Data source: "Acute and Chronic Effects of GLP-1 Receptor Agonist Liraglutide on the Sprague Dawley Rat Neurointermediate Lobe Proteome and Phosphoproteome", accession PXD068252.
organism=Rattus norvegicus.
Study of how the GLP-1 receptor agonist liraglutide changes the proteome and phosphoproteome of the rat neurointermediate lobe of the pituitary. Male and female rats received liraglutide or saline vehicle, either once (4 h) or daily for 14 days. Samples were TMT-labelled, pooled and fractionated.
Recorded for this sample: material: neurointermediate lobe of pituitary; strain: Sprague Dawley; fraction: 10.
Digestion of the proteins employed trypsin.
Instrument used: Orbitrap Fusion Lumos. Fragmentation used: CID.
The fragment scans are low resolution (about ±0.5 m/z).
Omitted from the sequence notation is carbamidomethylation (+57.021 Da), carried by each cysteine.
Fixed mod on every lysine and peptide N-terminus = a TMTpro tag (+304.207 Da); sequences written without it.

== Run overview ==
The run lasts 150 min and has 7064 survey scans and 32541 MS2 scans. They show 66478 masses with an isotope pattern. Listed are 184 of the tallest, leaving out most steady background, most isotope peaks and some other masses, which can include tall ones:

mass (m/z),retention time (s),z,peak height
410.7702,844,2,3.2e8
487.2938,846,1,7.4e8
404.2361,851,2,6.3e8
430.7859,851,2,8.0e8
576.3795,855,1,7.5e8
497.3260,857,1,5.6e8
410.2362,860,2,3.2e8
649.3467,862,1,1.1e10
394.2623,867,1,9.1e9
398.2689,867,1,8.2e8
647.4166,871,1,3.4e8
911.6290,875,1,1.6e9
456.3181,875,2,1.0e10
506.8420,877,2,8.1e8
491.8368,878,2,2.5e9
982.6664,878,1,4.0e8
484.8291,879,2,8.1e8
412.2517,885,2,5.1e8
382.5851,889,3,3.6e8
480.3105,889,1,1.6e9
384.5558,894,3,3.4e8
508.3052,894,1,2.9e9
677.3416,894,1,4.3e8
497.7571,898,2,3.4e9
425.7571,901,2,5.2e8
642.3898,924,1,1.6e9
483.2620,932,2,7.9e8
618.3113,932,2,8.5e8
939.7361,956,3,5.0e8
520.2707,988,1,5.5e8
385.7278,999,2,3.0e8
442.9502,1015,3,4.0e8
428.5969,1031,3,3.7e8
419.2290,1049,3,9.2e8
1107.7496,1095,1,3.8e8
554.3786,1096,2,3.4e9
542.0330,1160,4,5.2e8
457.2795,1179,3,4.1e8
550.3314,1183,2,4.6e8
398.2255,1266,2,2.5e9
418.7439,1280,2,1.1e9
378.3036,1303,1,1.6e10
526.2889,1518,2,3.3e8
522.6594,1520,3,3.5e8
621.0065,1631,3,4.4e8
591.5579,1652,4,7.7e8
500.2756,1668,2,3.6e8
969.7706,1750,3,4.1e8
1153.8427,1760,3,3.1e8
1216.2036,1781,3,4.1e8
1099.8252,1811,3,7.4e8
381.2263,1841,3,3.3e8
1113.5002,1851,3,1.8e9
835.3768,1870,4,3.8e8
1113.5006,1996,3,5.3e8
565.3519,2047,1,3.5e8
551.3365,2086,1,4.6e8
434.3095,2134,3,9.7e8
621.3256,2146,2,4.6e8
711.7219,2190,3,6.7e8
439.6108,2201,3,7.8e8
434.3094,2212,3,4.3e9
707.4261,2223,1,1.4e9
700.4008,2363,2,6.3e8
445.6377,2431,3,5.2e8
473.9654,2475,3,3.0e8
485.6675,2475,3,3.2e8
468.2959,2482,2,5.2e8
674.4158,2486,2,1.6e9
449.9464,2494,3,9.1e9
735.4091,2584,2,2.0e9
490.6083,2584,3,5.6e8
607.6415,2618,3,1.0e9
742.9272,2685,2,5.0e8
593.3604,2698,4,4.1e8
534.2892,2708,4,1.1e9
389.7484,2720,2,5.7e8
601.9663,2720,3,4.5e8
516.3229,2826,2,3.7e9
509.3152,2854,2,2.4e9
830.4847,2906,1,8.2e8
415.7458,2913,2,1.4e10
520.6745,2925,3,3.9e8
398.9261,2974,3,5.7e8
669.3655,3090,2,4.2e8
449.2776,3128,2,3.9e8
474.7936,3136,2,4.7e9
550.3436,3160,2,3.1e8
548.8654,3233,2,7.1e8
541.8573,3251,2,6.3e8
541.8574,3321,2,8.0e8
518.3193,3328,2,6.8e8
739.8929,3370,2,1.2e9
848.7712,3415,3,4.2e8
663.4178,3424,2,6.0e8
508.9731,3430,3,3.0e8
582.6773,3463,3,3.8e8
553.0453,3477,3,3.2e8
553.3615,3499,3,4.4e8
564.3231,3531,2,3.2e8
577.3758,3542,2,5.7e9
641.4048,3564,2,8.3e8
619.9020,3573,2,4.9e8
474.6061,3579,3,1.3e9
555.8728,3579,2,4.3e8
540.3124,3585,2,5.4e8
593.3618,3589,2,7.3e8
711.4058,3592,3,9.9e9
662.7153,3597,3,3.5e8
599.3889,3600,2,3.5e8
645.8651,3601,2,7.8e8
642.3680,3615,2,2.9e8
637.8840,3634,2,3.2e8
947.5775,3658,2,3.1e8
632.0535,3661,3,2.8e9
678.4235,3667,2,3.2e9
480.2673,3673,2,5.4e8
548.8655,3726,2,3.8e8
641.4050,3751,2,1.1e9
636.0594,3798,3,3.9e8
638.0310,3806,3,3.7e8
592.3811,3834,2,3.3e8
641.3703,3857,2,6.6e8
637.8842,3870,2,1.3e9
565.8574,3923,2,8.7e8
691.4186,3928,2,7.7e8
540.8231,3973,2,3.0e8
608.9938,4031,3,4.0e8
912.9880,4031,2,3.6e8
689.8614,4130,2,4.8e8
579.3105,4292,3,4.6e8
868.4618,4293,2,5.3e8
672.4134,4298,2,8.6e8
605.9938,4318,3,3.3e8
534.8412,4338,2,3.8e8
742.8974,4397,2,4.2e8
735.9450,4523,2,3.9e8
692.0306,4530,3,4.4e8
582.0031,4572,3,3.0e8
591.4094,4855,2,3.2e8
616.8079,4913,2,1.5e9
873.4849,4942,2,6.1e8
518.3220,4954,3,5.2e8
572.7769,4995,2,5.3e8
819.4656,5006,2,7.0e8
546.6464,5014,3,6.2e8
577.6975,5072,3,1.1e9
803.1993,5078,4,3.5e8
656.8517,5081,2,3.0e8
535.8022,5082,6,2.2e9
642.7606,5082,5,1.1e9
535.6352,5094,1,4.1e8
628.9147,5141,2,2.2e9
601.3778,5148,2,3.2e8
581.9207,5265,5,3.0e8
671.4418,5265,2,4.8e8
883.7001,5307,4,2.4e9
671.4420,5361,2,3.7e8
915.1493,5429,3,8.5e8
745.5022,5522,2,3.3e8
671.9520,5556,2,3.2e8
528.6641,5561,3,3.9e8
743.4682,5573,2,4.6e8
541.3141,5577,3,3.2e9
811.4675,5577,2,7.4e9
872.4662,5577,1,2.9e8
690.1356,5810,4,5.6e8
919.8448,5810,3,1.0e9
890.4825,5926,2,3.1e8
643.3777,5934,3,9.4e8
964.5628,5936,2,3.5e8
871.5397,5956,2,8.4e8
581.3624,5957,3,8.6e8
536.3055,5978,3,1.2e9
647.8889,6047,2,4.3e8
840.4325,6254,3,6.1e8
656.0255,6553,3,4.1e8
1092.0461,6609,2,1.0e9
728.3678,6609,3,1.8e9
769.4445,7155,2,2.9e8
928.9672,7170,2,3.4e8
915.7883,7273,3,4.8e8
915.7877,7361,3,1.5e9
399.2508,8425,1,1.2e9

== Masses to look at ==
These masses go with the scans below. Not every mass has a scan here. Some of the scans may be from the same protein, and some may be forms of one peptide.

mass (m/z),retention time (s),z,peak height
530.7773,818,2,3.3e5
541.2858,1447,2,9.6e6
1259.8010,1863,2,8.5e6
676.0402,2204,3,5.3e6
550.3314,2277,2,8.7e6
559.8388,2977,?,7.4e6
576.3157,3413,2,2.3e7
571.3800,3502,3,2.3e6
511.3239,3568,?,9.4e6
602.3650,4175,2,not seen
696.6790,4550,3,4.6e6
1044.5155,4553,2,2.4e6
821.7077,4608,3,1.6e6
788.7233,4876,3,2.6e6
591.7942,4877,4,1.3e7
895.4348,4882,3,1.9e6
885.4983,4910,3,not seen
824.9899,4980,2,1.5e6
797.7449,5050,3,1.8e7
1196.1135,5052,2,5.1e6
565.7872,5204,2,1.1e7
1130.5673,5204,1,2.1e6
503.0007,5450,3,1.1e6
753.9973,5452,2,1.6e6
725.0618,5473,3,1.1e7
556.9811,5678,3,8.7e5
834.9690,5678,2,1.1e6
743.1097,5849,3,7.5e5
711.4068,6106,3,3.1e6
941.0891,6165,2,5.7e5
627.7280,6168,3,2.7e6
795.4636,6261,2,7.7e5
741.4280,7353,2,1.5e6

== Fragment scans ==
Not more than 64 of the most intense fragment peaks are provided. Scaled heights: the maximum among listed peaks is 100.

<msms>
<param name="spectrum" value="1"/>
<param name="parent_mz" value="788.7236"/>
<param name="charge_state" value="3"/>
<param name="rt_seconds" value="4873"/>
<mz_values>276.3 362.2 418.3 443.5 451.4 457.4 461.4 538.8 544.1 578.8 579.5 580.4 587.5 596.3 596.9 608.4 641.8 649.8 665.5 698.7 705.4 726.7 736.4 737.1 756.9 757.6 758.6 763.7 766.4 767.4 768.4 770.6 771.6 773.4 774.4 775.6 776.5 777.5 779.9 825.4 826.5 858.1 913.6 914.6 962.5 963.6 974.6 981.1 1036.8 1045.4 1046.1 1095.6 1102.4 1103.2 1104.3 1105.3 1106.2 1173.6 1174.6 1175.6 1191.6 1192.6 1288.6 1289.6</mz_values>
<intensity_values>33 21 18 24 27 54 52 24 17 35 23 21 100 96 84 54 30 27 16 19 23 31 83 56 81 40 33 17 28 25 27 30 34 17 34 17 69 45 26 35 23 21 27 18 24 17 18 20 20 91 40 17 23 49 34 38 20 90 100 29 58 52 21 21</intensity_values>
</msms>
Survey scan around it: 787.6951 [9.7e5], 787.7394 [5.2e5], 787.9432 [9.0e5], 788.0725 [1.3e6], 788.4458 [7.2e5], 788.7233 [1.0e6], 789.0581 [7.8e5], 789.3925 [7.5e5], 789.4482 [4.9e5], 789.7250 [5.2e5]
Identified fragments: 276.3: y2+ | 665.5: y5+ | 825.4: y6+ | 962.5: y7+ | 1173.6: y9+ | 587.5: y9++ | 726.7: y11++ | 649.8: y15+++ | 418.3: b1+ | 705.4: b3+ | 776.5: b4+ | 913.6: b5+ | 457.4: b5++ | 1191.6: b7+ | 596.3: b7++ | 770.6: b10++ | 1045.4: b14++ | 1095.6: b15++ | 538.8: y8++ or b6++ | 1288.6: y10+ or b8+ | 777.5: b4+ isotope | 826.5: y6+ isotope | 914.6: b5+ isotope | 963.6: y7+ isotope | 1192.6: b7+ isotope
Possible identities:
1) IWTAHYDPNHCFIETR (99%)

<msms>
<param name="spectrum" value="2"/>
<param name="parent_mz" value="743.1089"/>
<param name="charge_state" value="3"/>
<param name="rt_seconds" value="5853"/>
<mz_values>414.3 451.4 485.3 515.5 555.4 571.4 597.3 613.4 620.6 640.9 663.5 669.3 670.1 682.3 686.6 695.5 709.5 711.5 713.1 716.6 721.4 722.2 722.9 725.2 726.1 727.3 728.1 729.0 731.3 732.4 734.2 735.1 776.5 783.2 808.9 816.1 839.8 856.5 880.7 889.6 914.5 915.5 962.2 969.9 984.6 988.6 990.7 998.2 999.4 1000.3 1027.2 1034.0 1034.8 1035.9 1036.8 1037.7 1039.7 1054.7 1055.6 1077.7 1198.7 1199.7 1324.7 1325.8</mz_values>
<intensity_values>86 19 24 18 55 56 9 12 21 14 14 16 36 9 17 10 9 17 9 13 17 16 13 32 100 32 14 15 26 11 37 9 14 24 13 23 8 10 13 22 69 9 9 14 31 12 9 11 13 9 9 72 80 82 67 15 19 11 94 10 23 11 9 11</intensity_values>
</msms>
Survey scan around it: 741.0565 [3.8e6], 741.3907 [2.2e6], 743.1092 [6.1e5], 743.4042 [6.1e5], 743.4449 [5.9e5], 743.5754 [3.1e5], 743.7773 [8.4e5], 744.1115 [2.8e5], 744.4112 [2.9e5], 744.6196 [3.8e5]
Identified fragments: 663.5: y5+ | 776.5: y6+ | 889.6: y7+ | 988.6: y8+ | 1198.7: y10+ | 816.1: y11++ | 880.7: y12++ | 597.3: b2+ | 515.5: b3++ | 620.6: b5++ | 670.1: b6++ | 783.2: b8++ | 839.8: b9++ | 1027.2: b12++ | 1199.7: y10+ isotope
Possible identities:
1) YEKPLVIILNCTR (99%)

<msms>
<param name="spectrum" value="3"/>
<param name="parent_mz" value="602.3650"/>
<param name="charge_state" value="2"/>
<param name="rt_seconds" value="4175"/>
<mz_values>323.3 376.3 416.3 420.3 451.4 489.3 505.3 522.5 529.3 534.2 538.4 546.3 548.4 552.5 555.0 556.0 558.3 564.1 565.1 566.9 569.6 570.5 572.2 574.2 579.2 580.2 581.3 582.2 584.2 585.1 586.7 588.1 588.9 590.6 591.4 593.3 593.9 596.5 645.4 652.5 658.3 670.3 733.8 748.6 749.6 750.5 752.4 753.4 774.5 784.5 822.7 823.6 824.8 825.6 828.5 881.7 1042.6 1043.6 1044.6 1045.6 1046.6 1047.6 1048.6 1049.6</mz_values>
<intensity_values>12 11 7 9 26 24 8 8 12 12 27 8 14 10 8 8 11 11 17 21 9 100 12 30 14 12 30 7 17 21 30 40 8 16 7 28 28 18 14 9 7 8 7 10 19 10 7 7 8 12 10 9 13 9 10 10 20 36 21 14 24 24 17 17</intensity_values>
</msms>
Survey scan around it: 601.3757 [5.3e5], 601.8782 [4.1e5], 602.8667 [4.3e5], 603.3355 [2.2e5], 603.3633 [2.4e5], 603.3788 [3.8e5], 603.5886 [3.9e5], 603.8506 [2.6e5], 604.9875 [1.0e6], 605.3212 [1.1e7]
Identified fragments: 658.3: y6+ | 828.5: y8+ | 376.3: b1+ | 489.3: b2+ | 546.3: b3+ | 774.5: b5+ | 593.3: p-H2O++
Possible identities:
1) ALGPMVVGR (90%)

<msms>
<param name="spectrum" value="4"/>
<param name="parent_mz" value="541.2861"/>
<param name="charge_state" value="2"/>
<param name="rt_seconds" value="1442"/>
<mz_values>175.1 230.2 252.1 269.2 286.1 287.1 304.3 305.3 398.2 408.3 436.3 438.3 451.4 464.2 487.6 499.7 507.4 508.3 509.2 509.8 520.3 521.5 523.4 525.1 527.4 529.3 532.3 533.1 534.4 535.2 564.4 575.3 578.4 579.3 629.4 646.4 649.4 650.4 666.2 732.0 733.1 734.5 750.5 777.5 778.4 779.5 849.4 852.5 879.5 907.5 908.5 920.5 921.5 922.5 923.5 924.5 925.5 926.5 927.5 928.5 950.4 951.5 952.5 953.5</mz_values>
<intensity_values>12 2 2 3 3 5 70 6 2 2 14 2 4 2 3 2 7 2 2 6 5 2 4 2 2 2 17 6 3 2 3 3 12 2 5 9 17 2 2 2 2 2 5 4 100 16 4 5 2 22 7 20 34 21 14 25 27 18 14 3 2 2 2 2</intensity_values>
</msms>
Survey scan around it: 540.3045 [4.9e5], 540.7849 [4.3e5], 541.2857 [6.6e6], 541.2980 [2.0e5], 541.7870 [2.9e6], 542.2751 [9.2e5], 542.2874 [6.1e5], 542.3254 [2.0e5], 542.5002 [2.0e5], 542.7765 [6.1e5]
Identified fragments: 175.1: y1+ | 304.3: y2+ | 575.3: y5+ | 646.4: y6+ | 436.3: b1+ | 507.4: b2+ | 578.4: b3+ | 649.4: b4+ | 778.4: b5+ | 907.5: b6+ | 286.1: y2-H2O+ | 287.1: y2-NH3+ | 629.4: y6-NH3+ | 408.3: a1+ | 750.5: a5+ | 532.3: p-H2O++ | 508.3: b2+ isotope | 579.3: b3+ isotope | 650.4: b4+ isotope | 779.5: b5+ isotope | 908.5: b6+ isotope
Possible identities:
1) MAAAEER (85%)

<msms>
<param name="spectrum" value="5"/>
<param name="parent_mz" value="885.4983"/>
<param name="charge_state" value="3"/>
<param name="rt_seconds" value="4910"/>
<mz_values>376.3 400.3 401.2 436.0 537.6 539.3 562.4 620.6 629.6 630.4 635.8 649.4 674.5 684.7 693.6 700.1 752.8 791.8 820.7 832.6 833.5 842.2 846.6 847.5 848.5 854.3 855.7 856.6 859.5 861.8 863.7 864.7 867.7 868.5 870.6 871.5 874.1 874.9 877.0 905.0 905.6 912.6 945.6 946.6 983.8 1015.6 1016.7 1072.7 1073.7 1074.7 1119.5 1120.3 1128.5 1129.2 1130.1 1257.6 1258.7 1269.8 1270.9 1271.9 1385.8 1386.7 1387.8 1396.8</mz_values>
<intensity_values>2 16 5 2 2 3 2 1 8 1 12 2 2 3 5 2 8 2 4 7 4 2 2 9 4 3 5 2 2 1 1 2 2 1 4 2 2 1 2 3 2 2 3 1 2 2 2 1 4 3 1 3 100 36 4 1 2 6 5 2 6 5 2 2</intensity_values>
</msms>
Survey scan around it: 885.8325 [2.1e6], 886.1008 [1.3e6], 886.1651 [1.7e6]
Identified fragments: 400.3: y4+ | 832.6: y5+ | 945.6: y6+ | 1016.7: y7+ | 1073.7: y8+ | 1269.8: y10+ | 635.8: y10++ | 820.7: y14++ | 562.4: b3+ | 649.4: b4+ | 847.5: b6+ | 1015.6: b8+ | 1257.6: b11+ | 629.6: b11++ | 1385.8: b12+ | 693.6: b12++ | 855.7: b16++ | 1128.5: b18++ | 846.6: b16-H2O++ | 401.2: y4+ isotope | 833.5: y5+ isotope | 848.5: b6+ isotope | 946.6: y6+ isotope | 1074.7: y8+ isotope | 1270.9: y10+ isotope | 1386.7: b12+ isotope
Possible identities:
1) AGESPTPAGNAQPVGALKPIGN (99%)

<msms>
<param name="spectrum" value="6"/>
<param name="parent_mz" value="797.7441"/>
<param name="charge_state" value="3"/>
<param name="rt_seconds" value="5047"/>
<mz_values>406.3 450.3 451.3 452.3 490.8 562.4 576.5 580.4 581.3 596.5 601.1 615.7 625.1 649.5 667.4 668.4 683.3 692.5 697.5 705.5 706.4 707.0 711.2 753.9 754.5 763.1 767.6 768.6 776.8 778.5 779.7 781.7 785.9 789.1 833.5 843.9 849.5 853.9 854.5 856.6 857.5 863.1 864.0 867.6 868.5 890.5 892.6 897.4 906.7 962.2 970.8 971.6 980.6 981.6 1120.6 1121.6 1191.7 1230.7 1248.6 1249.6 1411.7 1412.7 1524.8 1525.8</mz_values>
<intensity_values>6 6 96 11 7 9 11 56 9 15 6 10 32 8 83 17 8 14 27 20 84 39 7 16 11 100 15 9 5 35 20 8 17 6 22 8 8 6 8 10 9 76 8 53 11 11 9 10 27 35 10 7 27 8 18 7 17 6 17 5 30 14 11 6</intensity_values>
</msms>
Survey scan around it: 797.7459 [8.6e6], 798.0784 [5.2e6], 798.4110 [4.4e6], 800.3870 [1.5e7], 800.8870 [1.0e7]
Identified fragments: 451.3: y1+ | 580.4: y2+ | 667.4: y3+ | 867.6: y5+ | 980.6: y6+ | 490.8: y6++ | 601.1: y8++ | 843.9: y13++ | 406.3: b1+ | 576.5: b3+ | 705.5: b4+ | 833.5: b5+ | 890.5: b6+ | 1120.6: b8+ | 1191.7: b9+ | 596.5: b9++ | 1248.6: b10+ | 625.1: b10++ | 1411.7: b11+ | 706.4: b11++ | 1524.8: b12+ | 763.1: b12++ | 863.1: b14++ | 906.7: b15++ | 562.4: y2-H2O+ | 649.5: y3-H2O+ | 778.5: y4-H2O+ | 849.5: y5-H2O+ | 1230.7: b10-H2O+ | 697.5: b11-H2O++ | 853.9: b14-H2O++ | 962.2: b16-H2O++ | 452.3: y1+ isotope | 581.3: y2+ isotope | 668.4: y3+ isotope | 779.7: y4-H2O+ isotope | 868.5: y5+ isotope | 981.6: y6+ isotope | 1121.6: b8+ isotope | 1249.6: b10+ isotope | 1412.7: b11+ isotope | 1525.8: b12+ isotope
Possible identities:
1) TGLEQGN(deam)DAGYLAESEK (95%)

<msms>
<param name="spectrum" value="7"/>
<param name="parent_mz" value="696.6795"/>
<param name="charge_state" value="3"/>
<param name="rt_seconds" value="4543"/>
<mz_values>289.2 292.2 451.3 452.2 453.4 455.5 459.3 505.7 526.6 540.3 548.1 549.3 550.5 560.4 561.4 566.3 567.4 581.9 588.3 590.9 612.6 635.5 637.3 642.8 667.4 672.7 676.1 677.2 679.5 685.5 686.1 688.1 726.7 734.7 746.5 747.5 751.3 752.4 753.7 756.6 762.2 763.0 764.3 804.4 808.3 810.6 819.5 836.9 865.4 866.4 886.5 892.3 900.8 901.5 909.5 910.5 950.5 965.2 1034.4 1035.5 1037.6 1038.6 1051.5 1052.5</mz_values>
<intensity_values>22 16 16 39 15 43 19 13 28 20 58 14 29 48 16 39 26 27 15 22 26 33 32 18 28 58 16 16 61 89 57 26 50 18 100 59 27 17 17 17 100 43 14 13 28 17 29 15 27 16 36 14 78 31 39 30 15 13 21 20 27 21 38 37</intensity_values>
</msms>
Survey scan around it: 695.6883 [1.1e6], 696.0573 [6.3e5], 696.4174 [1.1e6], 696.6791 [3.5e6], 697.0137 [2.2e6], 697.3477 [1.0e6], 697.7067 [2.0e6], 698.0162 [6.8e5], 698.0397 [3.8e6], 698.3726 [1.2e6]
Identified fragments: 289.2: y2+ | 452.2: y3+ | 566.3: y4+ | 637.3: y5+ | 751.3: y6+ | 865.4: y7+ | 1051.5: y9+ | 560.4: b3+ | 746.5: b4+ | 909.5: b5+ | 1037.6: b6+ | 548.1: b7++ | 612.6: b8++ | 726.7: b10++ | 762.2: b11++ | 900.8: b13++ | 453.4: y3+ isotope | 561.4: b3+ isotope | 747.5: b4+ isotope | 752.4: y6+ isotope | 866.4: y7+ isotope | 1038.6: b6+ isotope
Possible identities:
1) GVVWYQGENNANYNR (99%)

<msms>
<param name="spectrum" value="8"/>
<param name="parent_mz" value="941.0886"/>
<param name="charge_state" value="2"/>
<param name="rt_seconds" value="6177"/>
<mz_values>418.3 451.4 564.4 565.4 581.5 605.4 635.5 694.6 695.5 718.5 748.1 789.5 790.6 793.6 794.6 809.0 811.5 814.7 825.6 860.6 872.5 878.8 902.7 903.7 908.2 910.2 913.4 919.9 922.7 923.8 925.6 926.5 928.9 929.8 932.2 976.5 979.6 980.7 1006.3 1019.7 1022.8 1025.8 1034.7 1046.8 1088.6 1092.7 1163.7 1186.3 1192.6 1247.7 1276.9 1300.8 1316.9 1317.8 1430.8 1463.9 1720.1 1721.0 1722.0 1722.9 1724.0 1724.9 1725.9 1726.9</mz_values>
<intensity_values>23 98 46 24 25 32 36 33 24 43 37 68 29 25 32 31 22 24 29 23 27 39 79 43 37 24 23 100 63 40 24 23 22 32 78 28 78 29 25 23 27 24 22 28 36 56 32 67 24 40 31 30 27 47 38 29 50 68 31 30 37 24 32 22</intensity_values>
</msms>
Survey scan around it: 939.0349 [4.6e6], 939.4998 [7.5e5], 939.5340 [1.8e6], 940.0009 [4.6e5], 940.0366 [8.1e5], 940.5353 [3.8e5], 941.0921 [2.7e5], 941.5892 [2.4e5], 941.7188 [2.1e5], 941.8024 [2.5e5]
Identified fragments: 451.4: y1+ | 564.4: y2+ | 635.5: y3+ | 922.7: y6+ | 979.6: y7+ | 1092.7: y8+ | 1163.7: y9+ | 1276.9: y10+ | 605.4: b4+ | 718.5: b5+ | 789.5: b6+ | 902.7: b7+ | 1317.8: b12+ | 1430.8: b13+ | 932.2: p-H2O++ | 790.6: b6+ isotope | 903.7: b7+ isotope | 923.8: y6+ isotope | 980.7: y7+ isotope
Possible identities:
1) ASAALALGSSLALK (99%)

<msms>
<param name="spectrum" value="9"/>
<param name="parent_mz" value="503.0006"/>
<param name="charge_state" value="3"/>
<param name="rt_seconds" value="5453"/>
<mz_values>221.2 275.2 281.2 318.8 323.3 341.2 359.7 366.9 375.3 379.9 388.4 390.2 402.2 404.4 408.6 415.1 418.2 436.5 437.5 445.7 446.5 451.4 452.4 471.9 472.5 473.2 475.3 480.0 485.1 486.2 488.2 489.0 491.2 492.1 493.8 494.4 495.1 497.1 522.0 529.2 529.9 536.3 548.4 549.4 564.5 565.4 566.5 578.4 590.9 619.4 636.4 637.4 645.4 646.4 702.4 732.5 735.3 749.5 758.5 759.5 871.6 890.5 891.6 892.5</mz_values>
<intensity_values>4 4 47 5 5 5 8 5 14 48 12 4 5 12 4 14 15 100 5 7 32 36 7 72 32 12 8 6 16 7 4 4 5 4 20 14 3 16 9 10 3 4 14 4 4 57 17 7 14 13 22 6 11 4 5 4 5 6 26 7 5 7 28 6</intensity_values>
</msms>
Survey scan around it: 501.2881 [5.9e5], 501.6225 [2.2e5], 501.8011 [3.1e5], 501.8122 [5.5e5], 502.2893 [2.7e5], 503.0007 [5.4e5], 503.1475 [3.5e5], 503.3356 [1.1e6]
Identified fragments: 451.4: y1+ | 565.4: y2+ | 636.4: y3+ | 749.5: y4+ | 375.3: y4++ | 404.4: b1+ | 645.4: b3+ | 758.5: b4+ | 379.9: b4++ | 871.6: b5+ | 436.5: b5++ | 471.9: b6++ | 529.2: b7++ | 548.4: y2-NH3+ | 619.4: y3-NH3+ | 732.5: y4-NH3+ | 497.1: p-H2O+++ | 452.4: y1+ isotope | 549.4: y2-NH3+ isotope | 566.5: y2+ isotope | 637.4: y3+ isotope | 646.4: b3+ isotope | 759.5: b4+ isotope
Possible identities:
1) VQLILANK (99%)

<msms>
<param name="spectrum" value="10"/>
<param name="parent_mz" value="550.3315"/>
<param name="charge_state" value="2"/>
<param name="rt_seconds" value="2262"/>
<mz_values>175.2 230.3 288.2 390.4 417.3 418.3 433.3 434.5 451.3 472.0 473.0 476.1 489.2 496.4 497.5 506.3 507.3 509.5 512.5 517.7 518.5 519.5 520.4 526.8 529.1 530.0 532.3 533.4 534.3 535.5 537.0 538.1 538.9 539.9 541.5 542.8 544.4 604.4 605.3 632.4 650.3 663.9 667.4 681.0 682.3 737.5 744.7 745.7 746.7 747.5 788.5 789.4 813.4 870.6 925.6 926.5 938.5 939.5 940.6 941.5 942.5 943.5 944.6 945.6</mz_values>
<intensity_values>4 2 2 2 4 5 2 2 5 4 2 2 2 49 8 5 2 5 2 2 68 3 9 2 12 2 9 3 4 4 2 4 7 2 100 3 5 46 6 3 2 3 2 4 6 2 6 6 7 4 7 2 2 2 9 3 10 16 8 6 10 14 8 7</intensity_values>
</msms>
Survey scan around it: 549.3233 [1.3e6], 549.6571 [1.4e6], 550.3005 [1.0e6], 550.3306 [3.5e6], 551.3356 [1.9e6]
Identified fragments: 175.2: y1+ | 496.4: y4+ | 682.3: y6+ | 418.3: b1+ | 604.4: b3+ | 788.5: b5+ | 925.6: b6+ | 541.5: p-H2O++ | 497.5: y4+ isotope | 605.3: b3+ isotope | 789.4: b5+ isotope | 926.5: b6+ isotope
Possible identities:
1) LADIAHR (85%)

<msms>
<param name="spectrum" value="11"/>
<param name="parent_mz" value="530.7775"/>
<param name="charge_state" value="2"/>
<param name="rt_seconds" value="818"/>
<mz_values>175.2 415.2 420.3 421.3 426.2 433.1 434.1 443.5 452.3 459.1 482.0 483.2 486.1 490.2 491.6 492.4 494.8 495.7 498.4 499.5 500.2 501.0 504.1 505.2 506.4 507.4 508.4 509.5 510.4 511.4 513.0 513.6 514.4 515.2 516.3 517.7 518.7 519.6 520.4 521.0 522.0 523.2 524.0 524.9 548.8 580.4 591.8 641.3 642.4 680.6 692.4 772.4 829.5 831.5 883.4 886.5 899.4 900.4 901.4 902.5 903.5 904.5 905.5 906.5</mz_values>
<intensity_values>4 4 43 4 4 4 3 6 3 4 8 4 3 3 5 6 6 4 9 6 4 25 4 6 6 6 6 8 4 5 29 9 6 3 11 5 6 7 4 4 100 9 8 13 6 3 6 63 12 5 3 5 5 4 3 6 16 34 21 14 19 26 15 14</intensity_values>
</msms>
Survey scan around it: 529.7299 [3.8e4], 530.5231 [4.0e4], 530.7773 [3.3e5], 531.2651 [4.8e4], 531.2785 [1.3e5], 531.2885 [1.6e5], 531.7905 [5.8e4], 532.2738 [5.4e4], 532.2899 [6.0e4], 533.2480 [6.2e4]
Identified fragments: 175.2: y1+ | 426.2: y4+ | 641.3: y6+ | 420.3: b1+ | 692.4: b4+ | 829.5: b5+ | 886.5: b6+ | 522.0: p-H2O++ | 421.3: b1+ isotope | 642.4: y6+ isotope
Possible identities:
1) DSQGHGR (95%)

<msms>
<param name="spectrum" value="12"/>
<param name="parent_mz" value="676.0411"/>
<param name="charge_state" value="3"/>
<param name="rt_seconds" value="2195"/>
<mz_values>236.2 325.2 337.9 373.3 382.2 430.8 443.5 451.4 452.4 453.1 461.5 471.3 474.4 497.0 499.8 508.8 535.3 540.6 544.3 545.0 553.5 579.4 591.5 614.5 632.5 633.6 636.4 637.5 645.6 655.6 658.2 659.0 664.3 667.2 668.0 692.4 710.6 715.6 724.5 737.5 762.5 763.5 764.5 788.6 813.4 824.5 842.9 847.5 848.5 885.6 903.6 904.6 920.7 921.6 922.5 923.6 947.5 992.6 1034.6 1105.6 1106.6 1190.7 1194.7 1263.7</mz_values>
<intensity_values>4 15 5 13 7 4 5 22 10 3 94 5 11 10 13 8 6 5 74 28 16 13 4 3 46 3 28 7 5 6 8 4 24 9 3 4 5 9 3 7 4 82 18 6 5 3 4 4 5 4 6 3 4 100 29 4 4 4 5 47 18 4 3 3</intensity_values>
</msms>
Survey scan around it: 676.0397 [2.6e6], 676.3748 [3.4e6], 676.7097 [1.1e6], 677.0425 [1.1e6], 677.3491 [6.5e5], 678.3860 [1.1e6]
Identified fragments: 451.4: y1+ | 579.4: y2+ | 636.4: y3+ | 737.5: y4+ | 824.5: y5+ | 921.6: y6+ | 461.5: y6++ | 992.6: y7+ | 497.0: y7++ | 540.6: y8++ | 1263.7: y10+ | 632.5: y10++ | 591.5: b3+ | 692.4: b4+ | 763.5: b5+ | 947.5: b7+ | 474.4: b7++ | 1034.6: b8+ | 1105.6: b9+ | 553.5: b9++ | 645.6: b11++ | 724.5: b13++ | 788.6: b14++ | 903.6: y6-H2O+ | 508.8: b8-H2O++ | 544.3: b9-H2O++ | 715.6: b13-H2O++ | 637.5: y3+ isotope | 764.5: b5+ isotope | 922.5: y6+ isotope | 1106.6: b9+ isotope
Possible identities:
1) SAQTAPSSAPSTGQK (99%)

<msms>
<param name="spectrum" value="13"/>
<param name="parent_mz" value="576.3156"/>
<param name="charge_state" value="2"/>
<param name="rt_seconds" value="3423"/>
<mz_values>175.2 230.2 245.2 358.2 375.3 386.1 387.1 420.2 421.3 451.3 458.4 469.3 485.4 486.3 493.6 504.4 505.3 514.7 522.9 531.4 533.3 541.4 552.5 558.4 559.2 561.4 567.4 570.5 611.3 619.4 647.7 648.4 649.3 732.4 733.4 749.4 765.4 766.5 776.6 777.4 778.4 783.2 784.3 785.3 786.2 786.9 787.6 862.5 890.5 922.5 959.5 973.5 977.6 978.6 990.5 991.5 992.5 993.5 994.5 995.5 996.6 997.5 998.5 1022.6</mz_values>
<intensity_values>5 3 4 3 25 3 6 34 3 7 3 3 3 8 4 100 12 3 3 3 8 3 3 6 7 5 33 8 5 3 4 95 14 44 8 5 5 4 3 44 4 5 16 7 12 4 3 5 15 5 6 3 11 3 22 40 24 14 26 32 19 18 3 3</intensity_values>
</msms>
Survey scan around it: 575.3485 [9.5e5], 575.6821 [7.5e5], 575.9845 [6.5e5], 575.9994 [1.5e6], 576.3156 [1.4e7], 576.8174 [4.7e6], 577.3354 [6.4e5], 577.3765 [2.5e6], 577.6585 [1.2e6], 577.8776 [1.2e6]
Identified fragments: 175.2: y1+ | 375.3: y3+ | 504.4: y4+ | 619.4: y5+ | 732.4: y6+ | 420.2: b1+ | 533.3: b2+ | 648.4: b3+ | 777.4: b4+ | 890.5: b5+ | 977.6: b6+ | 245.2: y2-NH3+ | 486.3: y4-H2O+ | 959.5: b6-H2O+ | 749.4: a4+ | 862.5: a5+ | 567.4: p-H2O++ | 421.3: b1+ isotope | 505.3: y4+ isotope | 649.3: b3+ isotope | 733.4: y6+ isotope | 778.4: b4+ isotope | 978.6: b6+ isotope
Possible identities:
1) DLDELSR (99%)

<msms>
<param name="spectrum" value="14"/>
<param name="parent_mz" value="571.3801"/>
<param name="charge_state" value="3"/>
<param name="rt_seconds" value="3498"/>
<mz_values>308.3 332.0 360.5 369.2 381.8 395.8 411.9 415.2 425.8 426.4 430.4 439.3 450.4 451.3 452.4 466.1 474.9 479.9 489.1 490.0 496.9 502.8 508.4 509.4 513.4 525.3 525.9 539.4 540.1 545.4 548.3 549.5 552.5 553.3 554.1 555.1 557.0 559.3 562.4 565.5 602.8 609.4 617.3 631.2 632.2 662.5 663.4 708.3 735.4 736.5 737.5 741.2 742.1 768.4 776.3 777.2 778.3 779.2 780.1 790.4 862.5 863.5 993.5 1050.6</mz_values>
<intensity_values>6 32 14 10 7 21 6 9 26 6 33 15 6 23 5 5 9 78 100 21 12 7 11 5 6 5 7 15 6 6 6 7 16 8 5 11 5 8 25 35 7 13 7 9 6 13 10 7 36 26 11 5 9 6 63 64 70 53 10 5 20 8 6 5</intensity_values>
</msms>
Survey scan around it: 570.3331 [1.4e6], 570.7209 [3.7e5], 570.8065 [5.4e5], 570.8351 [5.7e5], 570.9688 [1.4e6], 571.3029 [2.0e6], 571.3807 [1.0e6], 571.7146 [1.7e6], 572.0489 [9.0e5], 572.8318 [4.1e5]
Identified fragments: 451.3: y1+ | 508.4: y2+ | 662.5: y4+ | 332.0: y4++ | 862.5: y6+ | 369.2: b1++ | 425.8: b2++ | 525.9: b4++ | 602.8: b6++ | 565.5: p-H2O+++ | 452.4: y1+ isotope | 509.4: y2+ isotope | 863.5: y6+ isotope
Possible identities:
1) KLVTGPGK (95%)

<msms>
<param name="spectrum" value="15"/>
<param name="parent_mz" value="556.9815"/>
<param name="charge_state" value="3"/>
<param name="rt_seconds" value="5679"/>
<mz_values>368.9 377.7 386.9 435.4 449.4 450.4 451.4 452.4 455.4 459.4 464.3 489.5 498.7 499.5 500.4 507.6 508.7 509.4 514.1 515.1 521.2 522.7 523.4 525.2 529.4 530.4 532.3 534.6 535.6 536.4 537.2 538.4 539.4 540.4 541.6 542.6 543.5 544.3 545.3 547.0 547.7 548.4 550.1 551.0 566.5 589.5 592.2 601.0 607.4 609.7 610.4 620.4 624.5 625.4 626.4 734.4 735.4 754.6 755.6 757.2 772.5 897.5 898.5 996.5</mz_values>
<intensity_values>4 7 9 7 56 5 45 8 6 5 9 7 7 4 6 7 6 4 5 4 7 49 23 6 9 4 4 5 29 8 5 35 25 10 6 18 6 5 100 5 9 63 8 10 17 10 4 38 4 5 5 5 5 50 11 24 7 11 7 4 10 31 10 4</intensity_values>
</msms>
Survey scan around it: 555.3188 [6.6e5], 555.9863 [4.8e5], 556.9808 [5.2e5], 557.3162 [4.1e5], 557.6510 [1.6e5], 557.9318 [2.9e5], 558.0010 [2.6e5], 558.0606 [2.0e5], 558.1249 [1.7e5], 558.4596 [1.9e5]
Identified fragments: 451.4: y1+ | 538.4: y2+ | 625.4: y3+ | 772.5: y4+ | 386.9: y4++ | 489.5: b2+ | 620.4: b3+ | 734.4: b4+ | 897.5: b5+ | 449.4: b5++ | 522.7: b6++ | 566.5: b7++ | 607.4: y3-H2O+ | 601.0: b8-H2O++ | 551.0: p-H2O+++ | 452.4: y1+ isotope | 626.4: y3+ isotope | 735.4: b4+ isotope | 898.5: b5+ isotope
Possible identities:
1) AIMNYFSSK (99%)

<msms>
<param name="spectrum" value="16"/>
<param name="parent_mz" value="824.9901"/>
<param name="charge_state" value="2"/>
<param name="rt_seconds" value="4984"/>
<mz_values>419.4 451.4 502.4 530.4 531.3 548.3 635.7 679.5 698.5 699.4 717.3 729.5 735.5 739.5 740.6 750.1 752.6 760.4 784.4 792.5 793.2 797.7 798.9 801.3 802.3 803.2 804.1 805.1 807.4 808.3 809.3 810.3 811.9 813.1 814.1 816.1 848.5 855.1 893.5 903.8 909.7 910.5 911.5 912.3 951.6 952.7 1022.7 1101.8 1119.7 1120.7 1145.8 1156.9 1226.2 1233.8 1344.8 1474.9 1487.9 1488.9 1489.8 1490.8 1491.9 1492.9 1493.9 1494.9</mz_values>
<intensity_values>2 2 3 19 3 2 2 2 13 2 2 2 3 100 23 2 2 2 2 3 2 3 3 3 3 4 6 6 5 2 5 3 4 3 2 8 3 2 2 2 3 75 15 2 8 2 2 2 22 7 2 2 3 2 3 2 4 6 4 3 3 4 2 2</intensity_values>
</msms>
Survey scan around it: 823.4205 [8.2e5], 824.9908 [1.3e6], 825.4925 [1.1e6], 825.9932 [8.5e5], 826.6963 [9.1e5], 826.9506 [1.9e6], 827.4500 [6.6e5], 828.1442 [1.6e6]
Identified fragments: 739.5: y6+ | 951.6: y8+ | 1022.7: y9+ | 1119.7: y10+ | 530.4: b2+ | 698.5: b4+ | 910.5: b6+ | 1120.7: b8+ | 1233.8: b9+ | 1474.9: b11+ | 893.5: b6-NH3+ | 502.4: a2+ | 816.1: p-H2O++ | 531.3: b2+ isotope | 699.4: b4+ isotope | 740.6: y6+ isotope | 911.5: b6+ isotope | 952.7: y8+ isotope
Possible identities:
1) PQPAPDPLLLQR (99%)

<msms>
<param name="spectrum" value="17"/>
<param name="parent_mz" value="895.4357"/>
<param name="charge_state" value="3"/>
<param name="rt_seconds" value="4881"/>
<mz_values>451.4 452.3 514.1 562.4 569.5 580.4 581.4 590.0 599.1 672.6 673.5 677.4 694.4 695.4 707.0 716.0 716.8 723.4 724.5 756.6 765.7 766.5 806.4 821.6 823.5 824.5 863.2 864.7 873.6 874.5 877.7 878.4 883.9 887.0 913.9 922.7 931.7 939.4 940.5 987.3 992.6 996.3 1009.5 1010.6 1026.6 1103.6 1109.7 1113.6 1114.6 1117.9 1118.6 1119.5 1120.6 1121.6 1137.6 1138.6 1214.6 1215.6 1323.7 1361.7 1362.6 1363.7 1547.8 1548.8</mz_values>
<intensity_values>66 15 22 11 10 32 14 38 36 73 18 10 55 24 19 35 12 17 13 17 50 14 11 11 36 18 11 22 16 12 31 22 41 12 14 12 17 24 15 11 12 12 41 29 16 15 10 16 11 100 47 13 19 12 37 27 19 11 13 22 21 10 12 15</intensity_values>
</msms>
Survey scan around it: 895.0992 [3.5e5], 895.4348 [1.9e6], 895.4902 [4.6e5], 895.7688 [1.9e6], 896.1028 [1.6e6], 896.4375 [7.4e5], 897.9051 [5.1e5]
Identified fragments: 451.4: y1+ | 580.4: y2+ | 694.4: y3+ | 823.5: y4+ | 1009.5: y6+ | 1137.6: y7+ | 569.5: y7++ | 1323.7: y9+ | 873.6: y13++ | 723.4: b4+ | 939.4: b6+ | 1026.6: b7+ | 1113.6: b8+ | 1214.6: b9+ | 1361.7: b10+ | 1547.8: b12+ | 931.7: b15++ | 1117.9: b18++ | 562.4: y2-H2O+ | 677.4: y3-NH3+ | 1120.6: y7-NH3+ | 599.1: b9-H2O++ | 672.6: b10-H2O++ | 716.0: b11-H2O++ | 887.0: b14-H2O++ | 452.3: y1+ isotope | 581.4: y2+ isotope | 824.5: y4+ isotope | 940.5: b6+ isotope | 1010.6: y6+ isotope | 1114.6: b8+ isotope | 1121.6: y7-NH3+ isotope | 1138.6: y7+ isotope | 1215.6: b9+ isotope | 1362.6: b10+ isotope
Possible identities:
1) GMTESESSTFSVQDAENEK (99%)

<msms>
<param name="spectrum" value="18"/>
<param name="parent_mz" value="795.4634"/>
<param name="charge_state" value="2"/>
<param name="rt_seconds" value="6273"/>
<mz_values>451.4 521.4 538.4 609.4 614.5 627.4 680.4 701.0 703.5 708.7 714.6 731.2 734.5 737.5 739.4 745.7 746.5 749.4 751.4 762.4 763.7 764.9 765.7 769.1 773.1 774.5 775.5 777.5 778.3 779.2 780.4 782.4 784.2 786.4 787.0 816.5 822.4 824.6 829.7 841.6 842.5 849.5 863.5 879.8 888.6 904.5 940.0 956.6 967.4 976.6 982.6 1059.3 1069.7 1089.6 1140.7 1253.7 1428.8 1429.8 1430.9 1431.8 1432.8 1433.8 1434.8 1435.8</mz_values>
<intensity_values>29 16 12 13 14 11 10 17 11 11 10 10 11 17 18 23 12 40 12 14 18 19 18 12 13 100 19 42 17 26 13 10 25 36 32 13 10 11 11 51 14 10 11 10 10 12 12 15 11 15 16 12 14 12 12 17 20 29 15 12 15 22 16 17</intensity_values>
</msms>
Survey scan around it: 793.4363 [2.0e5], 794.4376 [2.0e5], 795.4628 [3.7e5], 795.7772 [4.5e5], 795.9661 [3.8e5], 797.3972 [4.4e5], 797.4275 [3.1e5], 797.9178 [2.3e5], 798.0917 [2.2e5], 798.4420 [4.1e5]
Identified fragments: 614.5: y5+ | 841.6: y7+ | 956.6: y8+ | 1069.7: y9+ | 521.4: b2+ | 749.4: b4+ | 863.5: b5+ | 976.6: b6+ | 1089.6: b7+ | 786.4: p-H2O++ | 842.5: y7+ isotope
Possible identities:
1) SEIDNILVNLR (99%)

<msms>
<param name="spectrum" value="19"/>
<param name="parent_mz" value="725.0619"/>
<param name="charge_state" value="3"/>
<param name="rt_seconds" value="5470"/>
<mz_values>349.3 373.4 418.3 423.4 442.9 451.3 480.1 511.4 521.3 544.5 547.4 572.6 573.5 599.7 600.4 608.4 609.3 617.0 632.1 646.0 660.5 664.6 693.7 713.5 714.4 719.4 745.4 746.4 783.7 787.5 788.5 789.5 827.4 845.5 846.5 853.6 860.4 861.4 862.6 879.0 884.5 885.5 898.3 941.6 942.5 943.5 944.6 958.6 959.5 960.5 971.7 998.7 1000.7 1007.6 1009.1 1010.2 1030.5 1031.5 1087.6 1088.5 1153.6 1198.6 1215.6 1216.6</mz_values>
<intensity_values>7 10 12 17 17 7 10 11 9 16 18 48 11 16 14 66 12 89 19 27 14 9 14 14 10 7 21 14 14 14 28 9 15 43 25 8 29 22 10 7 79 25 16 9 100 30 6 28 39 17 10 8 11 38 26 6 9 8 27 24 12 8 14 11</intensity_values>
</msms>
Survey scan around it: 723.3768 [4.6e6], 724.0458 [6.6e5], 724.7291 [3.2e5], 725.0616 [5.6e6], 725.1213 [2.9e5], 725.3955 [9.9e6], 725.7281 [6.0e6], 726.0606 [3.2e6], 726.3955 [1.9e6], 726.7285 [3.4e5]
Identified fragments: 521.3: y5+ | 745.4: y7+ | 373.4: y7++ | 860.4: y8+ | 959.5: y9+ | 1030.5: y10+ | 1087.6: y11+ | 544.5: y11++ | 1215.6: y12+ | 693.7: y14++ | 418.3: b1+ | 547.4: b2+ | 660.5: b3+ | 788.5: b4+ | 845.5: b5+ | 958.6: b6+ | 783.7: b12++ | 898.3: b15++ | 971.7: b16++ | 1198.6: y12-NH3+ | 941.6: b6-NH3+ | 853.6: b14-H2O++ | 608.4: y6+ or y12++ | 827.4: b5-H2O+ or b13++ | 719.4: p-H2O+++ | 789.5: b4+ isotope | 846.5: b5+ isotope | 960.5: y9+ isotope | 1031.5: y10+ isotope | 1216.6: y12+ isotope
Possible identities:
1) LELQGIQGAVDHSAAFGR (99%)

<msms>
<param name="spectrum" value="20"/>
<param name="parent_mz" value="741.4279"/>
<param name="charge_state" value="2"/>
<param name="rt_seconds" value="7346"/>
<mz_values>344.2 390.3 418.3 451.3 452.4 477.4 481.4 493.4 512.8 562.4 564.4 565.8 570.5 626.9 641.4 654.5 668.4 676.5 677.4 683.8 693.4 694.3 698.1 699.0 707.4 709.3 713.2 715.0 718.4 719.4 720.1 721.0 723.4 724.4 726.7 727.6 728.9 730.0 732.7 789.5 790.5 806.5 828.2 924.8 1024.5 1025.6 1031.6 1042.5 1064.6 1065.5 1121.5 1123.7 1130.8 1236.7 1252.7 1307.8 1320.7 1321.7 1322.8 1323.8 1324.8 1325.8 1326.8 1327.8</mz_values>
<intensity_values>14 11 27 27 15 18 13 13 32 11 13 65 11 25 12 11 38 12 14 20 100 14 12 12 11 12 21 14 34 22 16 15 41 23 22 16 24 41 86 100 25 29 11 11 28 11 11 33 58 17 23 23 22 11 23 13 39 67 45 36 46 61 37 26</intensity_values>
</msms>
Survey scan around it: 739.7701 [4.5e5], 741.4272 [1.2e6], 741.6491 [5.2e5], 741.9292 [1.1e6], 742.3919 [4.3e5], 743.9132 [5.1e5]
Identified fragments: 676.5: y6+ | 789.5: y7+ | 1064.6: y9+ | 418.3: b1+ | 693.4: b3+ | 806.5: b4+ | 1024.5: b6+ | 1123.7: b7+ | 1236.7: b8+ | 1307.8: b9+ | 390.3: a1+ | 732.7: p-H2O++ | 694.3: b3+ isotope | 790.5: y7+ isotope | 1025.6: b6+ isotope | 1065.5: y9+ isotope
Possible identities:
1) LCDIFAVLAR (99%)

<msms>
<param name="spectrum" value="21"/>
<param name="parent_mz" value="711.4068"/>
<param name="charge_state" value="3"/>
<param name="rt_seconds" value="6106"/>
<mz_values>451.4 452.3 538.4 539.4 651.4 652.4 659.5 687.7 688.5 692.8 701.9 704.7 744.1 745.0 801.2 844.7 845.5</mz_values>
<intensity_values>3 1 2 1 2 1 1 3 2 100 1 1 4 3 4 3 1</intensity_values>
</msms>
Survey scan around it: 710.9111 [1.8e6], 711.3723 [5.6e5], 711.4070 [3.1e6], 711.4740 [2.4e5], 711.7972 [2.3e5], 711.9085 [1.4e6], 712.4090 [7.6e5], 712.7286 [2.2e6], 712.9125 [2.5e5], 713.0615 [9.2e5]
Identified fragments: no ion series assigned
Possible identities: none found

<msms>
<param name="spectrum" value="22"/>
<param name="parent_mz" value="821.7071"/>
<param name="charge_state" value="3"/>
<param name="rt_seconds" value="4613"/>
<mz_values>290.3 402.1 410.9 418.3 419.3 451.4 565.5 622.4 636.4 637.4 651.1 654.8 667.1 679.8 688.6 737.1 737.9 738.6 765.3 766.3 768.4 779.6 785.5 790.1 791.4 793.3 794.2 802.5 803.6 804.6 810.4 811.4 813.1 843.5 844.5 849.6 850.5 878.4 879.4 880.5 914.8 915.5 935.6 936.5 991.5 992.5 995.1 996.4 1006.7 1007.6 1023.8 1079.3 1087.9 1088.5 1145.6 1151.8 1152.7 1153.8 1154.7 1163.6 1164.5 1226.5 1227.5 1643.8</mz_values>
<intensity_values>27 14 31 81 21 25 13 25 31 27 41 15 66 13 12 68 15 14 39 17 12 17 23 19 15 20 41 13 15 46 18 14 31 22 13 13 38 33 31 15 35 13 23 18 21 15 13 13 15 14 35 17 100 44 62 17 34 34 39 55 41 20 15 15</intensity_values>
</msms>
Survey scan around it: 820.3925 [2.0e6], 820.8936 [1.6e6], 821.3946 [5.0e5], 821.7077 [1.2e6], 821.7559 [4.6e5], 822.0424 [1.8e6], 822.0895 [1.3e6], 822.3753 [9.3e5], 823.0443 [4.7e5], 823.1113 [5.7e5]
Identified fragments: no ion series assigned
Possible identities: not identified

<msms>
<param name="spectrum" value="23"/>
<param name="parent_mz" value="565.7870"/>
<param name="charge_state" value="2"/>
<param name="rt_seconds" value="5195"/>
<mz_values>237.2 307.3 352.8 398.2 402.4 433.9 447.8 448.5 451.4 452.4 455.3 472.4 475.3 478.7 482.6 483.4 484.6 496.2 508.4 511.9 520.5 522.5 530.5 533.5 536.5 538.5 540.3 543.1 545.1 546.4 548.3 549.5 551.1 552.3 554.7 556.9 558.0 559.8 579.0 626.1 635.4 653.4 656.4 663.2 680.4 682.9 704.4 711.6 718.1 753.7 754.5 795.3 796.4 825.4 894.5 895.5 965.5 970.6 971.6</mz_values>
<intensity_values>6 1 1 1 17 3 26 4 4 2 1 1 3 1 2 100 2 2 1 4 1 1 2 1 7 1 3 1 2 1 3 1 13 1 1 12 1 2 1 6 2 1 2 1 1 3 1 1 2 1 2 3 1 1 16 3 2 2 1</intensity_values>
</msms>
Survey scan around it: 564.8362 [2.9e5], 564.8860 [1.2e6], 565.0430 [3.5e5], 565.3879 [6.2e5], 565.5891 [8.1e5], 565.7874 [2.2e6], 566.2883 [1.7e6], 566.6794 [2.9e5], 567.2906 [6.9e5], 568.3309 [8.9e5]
Identified fragments: 237.2: y2+ | 475.3: b2+ | 795.3: b4+ | 894.5: b5+ | 965.5: b6+ | 556.9: p-H2O++ | 796.4: b4+ isotope | 895.5: b5+ isotope
Possible identities:
1) AVCCVAF (98%)

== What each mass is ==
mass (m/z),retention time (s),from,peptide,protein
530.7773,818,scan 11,DSQGHGR,Matr3
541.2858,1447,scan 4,MAAAEER,Cpne7
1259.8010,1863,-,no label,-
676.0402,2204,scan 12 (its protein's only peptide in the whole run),SAQTAPSSAPSTGQK,Nup214 (rests on one peptide)
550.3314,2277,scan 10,LADIAHR,Aldoa
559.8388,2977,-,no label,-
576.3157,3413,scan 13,DLDELSR,Matr3
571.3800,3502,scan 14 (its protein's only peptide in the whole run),KLVTGPGK,Twnk (rests on one peptide)
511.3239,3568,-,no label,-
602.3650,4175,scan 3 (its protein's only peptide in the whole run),ALGPMVVGR,Dtx2 (rests on one peptide)
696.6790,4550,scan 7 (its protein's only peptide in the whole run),GVVWYQGENNANYNR,Siae (rests on one peptide)
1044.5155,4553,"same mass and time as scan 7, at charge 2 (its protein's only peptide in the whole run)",GVVWYQGENNANYNR,Siae (rests on one peptide)
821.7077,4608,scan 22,no label,-
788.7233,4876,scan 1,IWTAHYDPNHCFIETR,Alg2
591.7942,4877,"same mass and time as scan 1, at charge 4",IWTAHYDPNHCFIETR,Alg2
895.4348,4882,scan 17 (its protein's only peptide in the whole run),GMTESESSTFSVQDAENEK,Slc39a10 (rests on one peptide)
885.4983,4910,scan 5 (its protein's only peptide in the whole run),AGESPTPAGNAQPVGALKPIGN,Mylk (rests on one peptide)
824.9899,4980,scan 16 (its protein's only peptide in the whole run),PQPAPDPLLLQR,Fermt3 (rests on one peptide)
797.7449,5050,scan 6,TGLEQGN(deam)DAGYLAESEK,Hadha
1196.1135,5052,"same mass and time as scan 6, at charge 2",TGLEQGN(deam)DAGYLAESEK,Hadha
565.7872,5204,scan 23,AVCCVAF,Eml2
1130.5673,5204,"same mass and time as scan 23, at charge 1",AVCCVAF,Eml2
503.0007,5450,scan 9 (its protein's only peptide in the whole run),VQLILANK,Tapbpl (rests on one peptide)
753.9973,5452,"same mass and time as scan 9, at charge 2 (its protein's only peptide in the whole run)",VQLILANK,Tapbpl (rests on one peptide)
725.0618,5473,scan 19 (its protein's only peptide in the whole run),LELQGIQGAVDHSAAFGR,Glod4 (rests on one peptide)
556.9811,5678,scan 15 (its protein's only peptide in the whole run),AIMNYFSSK,Gsta6 (rests on one peptide)
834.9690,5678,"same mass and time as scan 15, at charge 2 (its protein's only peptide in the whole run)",AIMNYFSSK,Gsta6 (rests on one peptide)
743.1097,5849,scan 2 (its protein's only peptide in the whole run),YEKPLVIILNCTR,Samd9 (rests on one peptide)
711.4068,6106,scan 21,no label,-
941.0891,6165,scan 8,ASAALALGSSLALK,Sv2a
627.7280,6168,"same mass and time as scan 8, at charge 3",ASAALALGSSLALK,Sv2a
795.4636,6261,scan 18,SEIDNILVNLR,Hadha
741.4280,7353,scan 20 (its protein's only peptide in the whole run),LCDIFAVLAR,Ranbp6 (rests on one peptide)

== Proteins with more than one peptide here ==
- Scans 6 and 18: 2 peptides of Trifunctional enzyme subunit alpha, mitochondrial (Hadha, Q64428). These scans cover residues 310-326 and 650-660 of its 763 residues.
- Scans 11 and 13: 2 peptides of Matrin-3 (Matr3, P43244). These scans cover residues 13-19 and 121-127 of its 845 residues.